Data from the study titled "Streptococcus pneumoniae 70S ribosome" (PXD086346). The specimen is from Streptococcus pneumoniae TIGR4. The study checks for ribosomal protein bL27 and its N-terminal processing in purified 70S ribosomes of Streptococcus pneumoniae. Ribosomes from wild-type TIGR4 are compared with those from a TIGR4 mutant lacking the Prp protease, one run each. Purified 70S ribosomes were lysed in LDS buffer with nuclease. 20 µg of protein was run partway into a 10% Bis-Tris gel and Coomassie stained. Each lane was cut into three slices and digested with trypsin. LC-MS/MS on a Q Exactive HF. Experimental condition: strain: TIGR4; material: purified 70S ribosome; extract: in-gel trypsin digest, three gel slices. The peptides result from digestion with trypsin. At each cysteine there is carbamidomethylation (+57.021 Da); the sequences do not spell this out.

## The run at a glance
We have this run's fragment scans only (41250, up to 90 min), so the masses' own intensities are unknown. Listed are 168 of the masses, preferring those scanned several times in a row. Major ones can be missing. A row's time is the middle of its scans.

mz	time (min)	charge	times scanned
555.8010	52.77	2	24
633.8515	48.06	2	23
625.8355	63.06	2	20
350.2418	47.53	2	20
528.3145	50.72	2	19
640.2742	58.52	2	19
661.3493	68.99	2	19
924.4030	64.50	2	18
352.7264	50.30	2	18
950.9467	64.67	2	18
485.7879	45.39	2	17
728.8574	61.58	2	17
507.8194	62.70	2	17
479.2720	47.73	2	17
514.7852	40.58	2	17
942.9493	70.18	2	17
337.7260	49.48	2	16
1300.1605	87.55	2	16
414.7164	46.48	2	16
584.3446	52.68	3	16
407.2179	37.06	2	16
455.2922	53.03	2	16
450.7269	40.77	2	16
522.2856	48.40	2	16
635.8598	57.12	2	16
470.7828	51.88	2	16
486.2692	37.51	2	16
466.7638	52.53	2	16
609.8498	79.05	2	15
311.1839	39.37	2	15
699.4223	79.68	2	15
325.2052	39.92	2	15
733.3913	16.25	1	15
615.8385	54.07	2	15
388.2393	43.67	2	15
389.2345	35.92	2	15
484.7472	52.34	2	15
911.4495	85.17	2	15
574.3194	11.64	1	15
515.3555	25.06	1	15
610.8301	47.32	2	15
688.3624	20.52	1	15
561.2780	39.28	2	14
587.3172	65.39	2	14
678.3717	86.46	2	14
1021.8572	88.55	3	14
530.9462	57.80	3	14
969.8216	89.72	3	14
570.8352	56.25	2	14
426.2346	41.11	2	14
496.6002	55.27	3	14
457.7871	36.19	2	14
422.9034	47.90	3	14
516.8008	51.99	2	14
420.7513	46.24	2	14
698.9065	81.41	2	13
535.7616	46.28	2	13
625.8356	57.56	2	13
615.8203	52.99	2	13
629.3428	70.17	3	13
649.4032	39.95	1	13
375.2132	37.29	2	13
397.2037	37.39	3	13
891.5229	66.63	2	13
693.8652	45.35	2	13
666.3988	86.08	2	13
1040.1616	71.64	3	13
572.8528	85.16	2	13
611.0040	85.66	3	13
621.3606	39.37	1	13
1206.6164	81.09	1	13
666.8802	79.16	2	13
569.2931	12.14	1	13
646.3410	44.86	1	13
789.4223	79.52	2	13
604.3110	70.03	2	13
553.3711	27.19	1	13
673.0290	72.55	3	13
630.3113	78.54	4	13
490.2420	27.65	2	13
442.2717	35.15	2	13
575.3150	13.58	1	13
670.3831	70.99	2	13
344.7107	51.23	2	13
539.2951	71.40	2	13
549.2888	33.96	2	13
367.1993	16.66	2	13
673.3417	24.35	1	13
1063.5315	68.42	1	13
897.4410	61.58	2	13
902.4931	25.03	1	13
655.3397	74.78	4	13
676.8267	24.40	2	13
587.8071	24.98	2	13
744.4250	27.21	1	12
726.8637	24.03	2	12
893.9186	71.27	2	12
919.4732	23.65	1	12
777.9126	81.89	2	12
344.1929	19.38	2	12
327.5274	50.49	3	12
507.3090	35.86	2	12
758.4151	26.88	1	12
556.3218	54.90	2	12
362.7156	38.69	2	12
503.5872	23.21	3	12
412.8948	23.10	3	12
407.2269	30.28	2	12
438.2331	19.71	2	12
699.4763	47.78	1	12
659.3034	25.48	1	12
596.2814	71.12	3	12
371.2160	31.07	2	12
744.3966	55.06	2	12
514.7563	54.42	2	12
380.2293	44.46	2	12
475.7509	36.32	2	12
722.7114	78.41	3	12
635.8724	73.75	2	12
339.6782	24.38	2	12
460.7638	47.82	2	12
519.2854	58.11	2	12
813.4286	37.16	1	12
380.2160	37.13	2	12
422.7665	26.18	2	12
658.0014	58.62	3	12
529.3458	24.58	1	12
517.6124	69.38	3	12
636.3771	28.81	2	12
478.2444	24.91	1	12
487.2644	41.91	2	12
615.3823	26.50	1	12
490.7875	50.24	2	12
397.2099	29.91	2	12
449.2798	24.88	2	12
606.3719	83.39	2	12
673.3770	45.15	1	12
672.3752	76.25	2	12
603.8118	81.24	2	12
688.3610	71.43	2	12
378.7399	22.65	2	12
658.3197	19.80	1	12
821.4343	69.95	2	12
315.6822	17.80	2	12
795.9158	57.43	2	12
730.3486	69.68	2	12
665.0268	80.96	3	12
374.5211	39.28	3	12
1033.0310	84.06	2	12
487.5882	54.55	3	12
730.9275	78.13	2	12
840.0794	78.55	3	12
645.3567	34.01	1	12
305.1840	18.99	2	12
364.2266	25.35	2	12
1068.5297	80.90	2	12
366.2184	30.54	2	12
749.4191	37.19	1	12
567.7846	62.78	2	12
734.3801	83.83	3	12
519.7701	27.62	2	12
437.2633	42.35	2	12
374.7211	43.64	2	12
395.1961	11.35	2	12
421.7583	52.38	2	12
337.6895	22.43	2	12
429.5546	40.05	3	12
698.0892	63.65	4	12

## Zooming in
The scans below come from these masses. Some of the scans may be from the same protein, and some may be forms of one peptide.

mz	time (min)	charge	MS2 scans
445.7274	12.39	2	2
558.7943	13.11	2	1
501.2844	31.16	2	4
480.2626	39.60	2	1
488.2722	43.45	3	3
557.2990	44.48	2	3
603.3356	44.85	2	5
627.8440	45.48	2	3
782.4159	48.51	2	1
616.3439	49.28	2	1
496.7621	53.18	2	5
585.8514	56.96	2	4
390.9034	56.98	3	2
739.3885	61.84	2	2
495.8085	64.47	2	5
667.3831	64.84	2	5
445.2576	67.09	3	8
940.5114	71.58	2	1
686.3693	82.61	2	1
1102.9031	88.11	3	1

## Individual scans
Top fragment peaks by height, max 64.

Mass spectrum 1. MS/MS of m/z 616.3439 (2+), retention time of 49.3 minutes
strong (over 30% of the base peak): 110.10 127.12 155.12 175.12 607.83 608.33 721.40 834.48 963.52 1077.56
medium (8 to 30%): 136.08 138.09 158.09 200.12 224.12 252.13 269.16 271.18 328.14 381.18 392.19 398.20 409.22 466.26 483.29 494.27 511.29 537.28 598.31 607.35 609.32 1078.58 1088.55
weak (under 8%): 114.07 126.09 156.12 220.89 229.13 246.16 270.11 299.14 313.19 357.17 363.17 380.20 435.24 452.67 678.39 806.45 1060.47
Proposed sequence: [Delta:H(2)C(2)]-KNEIIAQYAR (confidence 0.90)
Fragment matches: 608.33 y5, 175.12 y1, 155.12 b1, 721.40 y6, 607.83 p-17^2+, 127.12 a1, 834.48 y7, 1077.56 y9, 963.52 y8, 252.13 b2-17, 136.08 imm Y, 381.18 b3-17, 398.20 b3, 158.09 y1-17, 511.29 b4, 483.29 a4, 494.27 b4-17, 537.28 y4, 269.16 b2, 409.22 y3, 607.35 p-18^2+, 392.19 y3-17, 229.13 y2-17, 678.39 b6-17, 246.16 y2, 380.20 b3-18, 363.17 internal AQY, 806.45 b7-17

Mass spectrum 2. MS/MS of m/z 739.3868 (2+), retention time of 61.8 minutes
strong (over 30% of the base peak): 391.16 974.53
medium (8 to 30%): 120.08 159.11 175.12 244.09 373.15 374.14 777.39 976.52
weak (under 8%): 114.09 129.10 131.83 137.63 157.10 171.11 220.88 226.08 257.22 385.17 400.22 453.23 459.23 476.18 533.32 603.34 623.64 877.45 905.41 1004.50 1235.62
Proposed sequence: QDFLPSGTVTGISR (confidence 0.90)
Fragment matches: 974.53 y10, 391.16 b3, 244.09 b2, 120.08 imm F, 175.12 y1, 373.15 b3-18, 374.14 b3-17, 226.08 b2-18, 171.11 internal GI

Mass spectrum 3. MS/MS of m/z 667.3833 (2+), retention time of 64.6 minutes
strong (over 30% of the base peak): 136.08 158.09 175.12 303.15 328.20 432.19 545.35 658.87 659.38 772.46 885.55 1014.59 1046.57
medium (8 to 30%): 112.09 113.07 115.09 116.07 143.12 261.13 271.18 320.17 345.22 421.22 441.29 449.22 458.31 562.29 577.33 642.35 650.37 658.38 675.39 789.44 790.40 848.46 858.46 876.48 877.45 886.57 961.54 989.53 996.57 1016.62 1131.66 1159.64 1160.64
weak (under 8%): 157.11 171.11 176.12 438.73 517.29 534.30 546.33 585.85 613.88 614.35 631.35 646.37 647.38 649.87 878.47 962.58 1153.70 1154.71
Proposed sequence: YRELINSLGLR (confidence 0.99)
Fragment matches: 303.15 b2-17, 175.12 y1, 659.38 y6, 136.08 imm Y, 1014.59 y9, 432.19 b3-17, 772.46 y7, 885.55 y8, 545.35 y5, 1046.57 b9, 328.20 y3-17, 658.87 p-17^2+, 158.09 y1-17, 320.17 b2, 658.38 p-18^2+, 1131.66 a10, 271.18 y2-17, 961.54 a8, 345.22 y3, 675.39 b5, 449.22 b3, 143.12 internal LG-28, 577.33 y10-17^2+, 112.09 imm R-17, 789.44 b6, 562.29 b4, 989.53 b8, 421.22 a3, 996.57 y9-18, 458.31 y4, 1160.64 b10 isotope, 441.29 y4-17, 1159.64 b10, 642.35 y6-17, 171.11 internal LG, 438.73 b7^2+, 585.85 y10^2+, 534.30 a4, 157.11 y1-18

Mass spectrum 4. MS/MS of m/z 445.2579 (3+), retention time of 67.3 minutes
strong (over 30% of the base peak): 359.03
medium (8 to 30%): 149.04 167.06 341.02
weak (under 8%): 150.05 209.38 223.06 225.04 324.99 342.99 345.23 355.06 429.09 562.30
Proposed sequence: YRELINSLGLR (confidence 0.60)
Fragment matches: 562.30 b4, 345.23 y3

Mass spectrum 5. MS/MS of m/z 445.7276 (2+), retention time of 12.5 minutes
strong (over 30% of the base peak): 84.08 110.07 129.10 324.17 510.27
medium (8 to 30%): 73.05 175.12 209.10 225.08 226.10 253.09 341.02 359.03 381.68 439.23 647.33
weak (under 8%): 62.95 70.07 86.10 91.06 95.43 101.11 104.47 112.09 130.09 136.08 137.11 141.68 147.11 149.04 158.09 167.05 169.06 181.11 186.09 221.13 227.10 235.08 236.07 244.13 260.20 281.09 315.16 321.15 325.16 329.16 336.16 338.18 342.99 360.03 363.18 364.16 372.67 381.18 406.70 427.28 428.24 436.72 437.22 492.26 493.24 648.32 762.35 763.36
Proposed sequence: KDHATYR (confidence 0.99)
Fragment matches: 84.08 imm K-17, 324.17 y5^2+, 510.27 y4, 110.07 imm H, 439.23 y3, 175.12 y1, 647.33 y5, 381.68 y6^2+, 762.35 y6, 372.67 y6-18^2+, 227.10 b2-17, 436.72 p-18^2+, 315.16 y5-18^2+, 437.22 p-17^2+, 338.18 y2, 244.13 b2, 321.15 y2-17, 101.11 a1, 381.18 b3, 136.08 imm Y, 363.18 b3-18, 158.09 y1-17, 364.16 b3-17, 493.24 y4-17, 112.09 imm R-17, 492.26 y4-18

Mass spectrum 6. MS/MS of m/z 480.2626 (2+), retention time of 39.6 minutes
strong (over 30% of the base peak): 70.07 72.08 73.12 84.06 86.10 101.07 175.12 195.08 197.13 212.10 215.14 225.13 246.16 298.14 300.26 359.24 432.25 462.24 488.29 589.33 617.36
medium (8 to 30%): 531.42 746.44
Proposed sequence: ELQTELAR (confidence 0.99)
Fragment matches: 215.14 a2, 86.10 imm L/I, 175.12 y1, 359.24 y3, 101.07 imm Q, 589.33 y5, 246.16 y2, 488.29 y4, 225.13 b2-18

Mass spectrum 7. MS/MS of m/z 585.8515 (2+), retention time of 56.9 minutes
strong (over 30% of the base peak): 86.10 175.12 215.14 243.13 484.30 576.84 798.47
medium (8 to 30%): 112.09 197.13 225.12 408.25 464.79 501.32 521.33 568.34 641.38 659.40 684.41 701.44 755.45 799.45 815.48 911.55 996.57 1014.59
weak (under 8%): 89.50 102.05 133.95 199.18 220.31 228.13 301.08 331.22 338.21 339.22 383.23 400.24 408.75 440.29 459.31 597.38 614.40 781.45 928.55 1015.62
Proposed sequence: ELINSLGLRR (confidence 0.99)
Fragment matches: 215.14 a2, 86.10 imm L/I, 243.13 b2, 175.12 y1, 576.84 p-18^2+, 798.47 y7-17, 484.30 y4-17, 521.33 y9^2+, 464.79 y8^2+, 112.09 imm R-17, 684.41 y6-17, 225.12 b2-18, 911.55 y8-17, 408.25 y7^2+, 815.48 y7, 501.32 y4, 996.57 b9, 701.44 y6, 597.38 y5-17, 338.21 b3-18, 228.13 internal IN, 102.05 a1, 331.22 y2

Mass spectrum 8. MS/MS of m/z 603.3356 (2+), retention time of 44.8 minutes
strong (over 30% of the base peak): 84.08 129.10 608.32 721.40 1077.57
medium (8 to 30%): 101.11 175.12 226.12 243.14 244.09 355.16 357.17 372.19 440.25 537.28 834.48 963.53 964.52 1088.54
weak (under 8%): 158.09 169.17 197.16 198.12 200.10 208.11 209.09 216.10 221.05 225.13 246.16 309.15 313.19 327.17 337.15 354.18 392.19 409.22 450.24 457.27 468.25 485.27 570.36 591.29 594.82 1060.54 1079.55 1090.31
Compared with scan 1, the neutral mass is about 26.02 Da lighter. Shared peaks include that scan's y2, y3, y4, y5, y6, y7, y8 and y9. Moved by the same mass: that scan's b2 to 243.14, b3 to 372.19, b4 to 485.27.
Proposed sequence: KNEIIAQYAR (confidence 0.99)
Fragment matches: 84.08 imm K-17, 721.40 y6, 608.32 y5, 1077.57 y9, 834.48 y7, 963.53 y8, 226.12 b2-17, 355.16 b3-17, 243.14 b2, 175.12 y1, 244.09 internal NE, 101.11 a1, 372.19 b3, 537.28 y4, 457.27 a4, 354.18 b3-18, 392.19 y3-17, 409.22 y3, 468.25 b4-17, 594.82 p-17^2+, 485.27 b4, 313.19 internal IAQ, 216.10 internal NE-28, 1060.54 y9-17, 591.29 y5-17, 158.09 y1-17, 200.10 internal AQ, 246.16 y2

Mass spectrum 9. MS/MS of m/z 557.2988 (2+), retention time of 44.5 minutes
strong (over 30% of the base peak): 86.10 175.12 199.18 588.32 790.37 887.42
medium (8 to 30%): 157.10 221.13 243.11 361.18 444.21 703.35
Proposed sequence: ILPSDNIADR (confidence 0.99)
Fragment matches: 86.10 imm L/I, 199.18 a2, 790.37 y7, 175.12 y1, 887.42 y8, 588.32 y5, 444.21 y8^2+, 361.18 y3

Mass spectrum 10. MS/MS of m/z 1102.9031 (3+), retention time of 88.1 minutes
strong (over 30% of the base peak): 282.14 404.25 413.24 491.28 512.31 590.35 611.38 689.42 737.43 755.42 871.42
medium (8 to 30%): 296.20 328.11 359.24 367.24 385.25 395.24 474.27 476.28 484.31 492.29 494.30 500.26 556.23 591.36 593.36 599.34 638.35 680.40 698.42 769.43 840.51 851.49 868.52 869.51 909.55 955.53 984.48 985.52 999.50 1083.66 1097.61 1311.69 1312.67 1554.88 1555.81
Proposed sequence: unassigned

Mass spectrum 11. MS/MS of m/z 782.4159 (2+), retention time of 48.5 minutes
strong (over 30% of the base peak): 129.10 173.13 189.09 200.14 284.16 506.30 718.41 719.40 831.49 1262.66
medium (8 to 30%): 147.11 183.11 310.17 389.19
Proposed sequence: TSISSEQISENLKK (confidence 0.90)
Fragment matches: 1262.66 y11, 718.41 y6, 189.09 b2, 284.16 b3-18, 129.10 y1-18, 831.49 y7, 147.11 y1

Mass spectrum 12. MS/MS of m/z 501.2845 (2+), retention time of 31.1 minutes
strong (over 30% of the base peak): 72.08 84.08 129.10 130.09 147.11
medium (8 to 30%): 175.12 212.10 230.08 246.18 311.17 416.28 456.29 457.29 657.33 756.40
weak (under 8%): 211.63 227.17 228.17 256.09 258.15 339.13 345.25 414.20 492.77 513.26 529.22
Proposed sequence: EERLEVVK (confidence 0.70)
Fragment matches: 84.08 imm K-17, 129.10 y1-18, 147.11 y1, 72.08 imm V, 130.09 y1-17, 246.18 y2, 456.29 y4-18, 657.33 b5, 756.40 b6, 345.25 y3, 492.77 p-17^2+, 228.17 y2-18

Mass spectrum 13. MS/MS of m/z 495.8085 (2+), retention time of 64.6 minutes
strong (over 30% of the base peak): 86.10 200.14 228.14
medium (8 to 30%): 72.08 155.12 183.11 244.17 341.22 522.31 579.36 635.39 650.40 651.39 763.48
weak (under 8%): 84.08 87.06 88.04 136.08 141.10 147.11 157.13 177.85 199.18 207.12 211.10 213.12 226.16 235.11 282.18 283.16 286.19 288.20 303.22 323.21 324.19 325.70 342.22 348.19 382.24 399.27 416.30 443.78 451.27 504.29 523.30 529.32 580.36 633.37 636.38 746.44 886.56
Proposed sequence: NLLAYLRK (confidence 0.99)
Fragment matches: 200.14 a2, 86.10 imm L/I, 228.14 b2, 650.40 y5, 763.48 y6, 579.36 y4, 341.22 b3, 136.08 imm Y, 323.21 b3-18, 84.08 imm K-17, 416.30 y3, 324.19 b3-17, 382.24 y6^2+, 286.19 y2-17, 348.19 internal LAY, 87.06 a1, 399.27 y3-17, 147.11 y1, 633.37 y5-17, 325.70 y5^2+, 746.44 y6-17, 303.22 y2, 211.10 b2-17

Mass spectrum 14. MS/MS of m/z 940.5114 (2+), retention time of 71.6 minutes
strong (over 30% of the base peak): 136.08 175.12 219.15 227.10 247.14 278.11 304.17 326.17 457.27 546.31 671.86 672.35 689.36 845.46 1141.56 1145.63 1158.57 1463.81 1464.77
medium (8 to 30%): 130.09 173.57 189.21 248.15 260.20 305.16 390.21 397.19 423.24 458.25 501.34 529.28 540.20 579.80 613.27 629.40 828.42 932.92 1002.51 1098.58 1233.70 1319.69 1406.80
Proposed sequence: FVGLGSSSGGSTLTQQLIK (confidence 0.90)
Fragment matches: 219.15 a2, 304.17 b3, 247.14 b2, 1145.63 y11, 629.40 y5, 1319.69 y13, 130.09 y1-17, 501.34 y4, 260.20 y2
Likely also present: GGYFDLAPTDLADNTRR (2+, m/z 941.46): 175.12 y1, 278.11 b3, 540.20 b5, 546.31 y4, 845.46 y7, 1158.57 y10

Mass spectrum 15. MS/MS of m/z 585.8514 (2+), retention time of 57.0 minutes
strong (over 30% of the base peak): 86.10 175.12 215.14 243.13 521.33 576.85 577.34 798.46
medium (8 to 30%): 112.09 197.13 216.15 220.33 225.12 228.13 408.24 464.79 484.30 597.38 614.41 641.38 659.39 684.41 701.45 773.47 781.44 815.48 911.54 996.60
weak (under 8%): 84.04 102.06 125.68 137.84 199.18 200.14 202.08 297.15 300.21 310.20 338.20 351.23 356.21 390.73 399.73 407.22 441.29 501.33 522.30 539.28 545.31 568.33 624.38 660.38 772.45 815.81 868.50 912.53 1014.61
The same precursor as scan 7 and at about the same time. Shared peaks include scan 7's b2, b9, y1, y4, y6, y7, y8^2+ and y9^2+.
Proposed sequence: ELINSLGLRR (confidence 0.99)
Fragment matches: 215.14 a2, 175.12 y1, 243.13 b2, 86.10 imm L/I, 576.85 p-18^2+, 798.46 y7-17, 521.33 y9^2+, 577.34 p-17^2+, 484.30 y4-17, 684.41 y6-17, 464.79 y8^2+, 815.48 y7, 112.09 imm R-17, 911.54 y8-17, 597.38 y5-17, 225.12 b2-18, 228.13 internal IN, 614.41 y5, 701.45 y6, 996.60 b9, 501.33 y4, 338.20 b3-18, 202.08 internal NS, 399.73 y7-17^2+, 539.28 b5-18, 351.23 y6^2+, 102.06 a1, 84.04 imm E-18

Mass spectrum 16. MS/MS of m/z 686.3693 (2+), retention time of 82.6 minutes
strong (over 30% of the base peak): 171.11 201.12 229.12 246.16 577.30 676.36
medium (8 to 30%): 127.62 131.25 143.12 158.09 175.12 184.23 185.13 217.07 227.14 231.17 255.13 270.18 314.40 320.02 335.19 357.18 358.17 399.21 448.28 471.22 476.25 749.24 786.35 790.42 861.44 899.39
Proposed sequence: unassigned

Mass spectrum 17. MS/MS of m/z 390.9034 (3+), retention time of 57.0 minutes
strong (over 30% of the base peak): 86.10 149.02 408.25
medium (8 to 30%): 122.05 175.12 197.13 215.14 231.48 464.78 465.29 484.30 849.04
Same neutral mass as scan 7, at another charge and at about the same time. Recurring here: scan 7's y1, y7^2+ and y8^2+.
Proposed sequence: ELINSLGLRR (confidence 0.90)
Fragment matches: 86.10 imm L/I, 408.25 y7^2+, 484.30 y4-17, 465.29 y8^2+ isotope, 464.78 y8^2+, 215.14 a2, 175.12 y1

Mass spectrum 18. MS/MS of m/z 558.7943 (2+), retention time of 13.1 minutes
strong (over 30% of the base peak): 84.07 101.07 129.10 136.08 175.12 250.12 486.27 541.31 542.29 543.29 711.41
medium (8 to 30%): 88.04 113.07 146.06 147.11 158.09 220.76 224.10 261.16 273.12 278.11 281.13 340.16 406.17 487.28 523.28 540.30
Proposed sequence: NYQPKPQNK (confidence 0.99)
Fragment matches: 250.12 a2, 486.27 y4, 129.10 y1-18, 711.41 y6, 136.08 imm Y, 101.07 imm Q, 261.16 y2, 278.11 b2, 147.11 y1, 406.17 b3, 340.16 internal PQN

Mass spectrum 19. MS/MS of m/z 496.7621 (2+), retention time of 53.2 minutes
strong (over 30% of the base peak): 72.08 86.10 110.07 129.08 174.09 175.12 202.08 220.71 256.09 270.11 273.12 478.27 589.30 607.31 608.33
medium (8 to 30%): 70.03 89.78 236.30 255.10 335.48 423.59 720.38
Proposed sequence: NSAIEGFVR (confidence 0.99)
Fragment matches: 202.08 b2, 607.31 y5, 478.27 y4, 86.10 imm L/I, 174.09 a2, 72.08 imm V, 175.12 y1, 273.12 b3, 256.09 b3-17, 589.30 y5-18, 255.10 b3-18

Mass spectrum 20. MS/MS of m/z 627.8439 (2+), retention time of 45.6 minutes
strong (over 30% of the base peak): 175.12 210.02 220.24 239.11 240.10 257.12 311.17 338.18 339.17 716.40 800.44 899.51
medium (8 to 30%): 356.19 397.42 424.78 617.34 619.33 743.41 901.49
Proposed sequence: QQVVGDAPTLAR (confidence 0.90)
Fragment matches: 800.44 y8, 240.10 b2-17, 239.11 b2-18, 339.17 b3-17, 899.51 y9, 175.12 y1, 257.12 b2, 338.18 b3-18, 743.41 y7, 619.33 p-17^2+, 356.19 b3

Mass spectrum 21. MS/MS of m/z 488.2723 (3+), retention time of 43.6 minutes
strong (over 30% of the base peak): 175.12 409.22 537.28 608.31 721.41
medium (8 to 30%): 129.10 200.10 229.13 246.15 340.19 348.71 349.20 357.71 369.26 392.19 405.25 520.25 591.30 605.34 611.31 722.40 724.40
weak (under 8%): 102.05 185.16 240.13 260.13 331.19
Compared with scan 8, this peptide measures about 257.14 Da heavier. Shared peaks include scan 8's y1, y2, y3, y4 and y5.
Proposed sequence: EKKNEIIAQYAR (confidence 0.99)
Fragment matches: 608.31 y5, 537.28 y4, 409.22 y3, 175.12 y1, 724.40 b6-18, 392.19 y3-17, 200.10 internal AQ, 520.25 y4-17, 611.31 b5-18, 229.13 y2-17, 246.15 y2, 102.05 a1, 240.13 b2-18

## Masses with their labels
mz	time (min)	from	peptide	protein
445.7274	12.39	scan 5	KDHATYR	rpsO
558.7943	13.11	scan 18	NYQPKPQNK	Alkaline shock response membrane anchor protein AmaP (A0A0H2URE2)
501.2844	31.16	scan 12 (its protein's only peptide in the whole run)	EERLEVVK (uncertain)	L-ribulose-5-phosphate 3-epimerase (A0A0H2US12), if the peptide is right (rests on one peptide)
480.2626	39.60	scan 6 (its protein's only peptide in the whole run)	ELQTELAR	accA (rests on one peptide)
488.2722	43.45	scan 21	EKKNEIIAQYAR	rpsO
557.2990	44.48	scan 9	ILPSDNIADR	Alkaline shock response membrane anchor protein AmaP (A0A0H2URE2)
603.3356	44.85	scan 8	KNEIIAQYAR	rpsO
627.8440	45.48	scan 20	QQVVGDAPTLAR	pbp1B
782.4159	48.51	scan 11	TSISSEQISENLKK	pbp1B
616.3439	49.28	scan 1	[Delta:H(2)C(2)]-KNEIIAQYAR	rpsO
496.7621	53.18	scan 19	NSAIEGFVR	Alkaline shock response membrane anchor protein AmaP (A0A0H2URE2)
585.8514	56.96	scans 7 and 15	ELINSLGLRR	rpsO
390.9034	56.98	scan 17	ELINSLGLRR	rpsO
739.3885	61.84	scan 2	QDFLPSGTVTGISR	pbp1B
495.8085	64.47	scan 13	NLLAYLRK	rpsO
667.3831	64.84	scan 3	YRELINSLGLR	rpsO
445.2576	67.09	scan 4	YRELINSLGLR (uncertain)	rpsO, if the peptide is right
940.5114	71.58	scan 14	FVGLGSSSGGSTLTQQLIK	pbp1B
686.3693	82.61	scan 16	unlabelled	-
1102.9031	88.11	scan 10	unlabelled	-

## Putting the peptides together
- Scans 1, 3, 5, 7, 8, 13, 15, 17 and 21: 6 peptides of Small ribosomal subunit protein uS15 (rpsO, Q97PI9). These scans cover residues 6-17, 48-54, 65-72 and 78-89 of its 89 residues. Scan 4 may belong here too.
- Scans 2, 11, 14 and 20: 4 peptides of Penicillin-binding protein 1B (pbp1B, A0A0H2URX1). These scans cover residues 126-139, 168-198 and 323-336 of its 821 residues.
- Scans 9, 18 and 19: 3 peptides of Alkaline shock response membrane anchor protein AmaP (SP_1802, A0A0H2URE2). These scans cover residues 97-105, 136-145 and 175-183 of its 190 residues.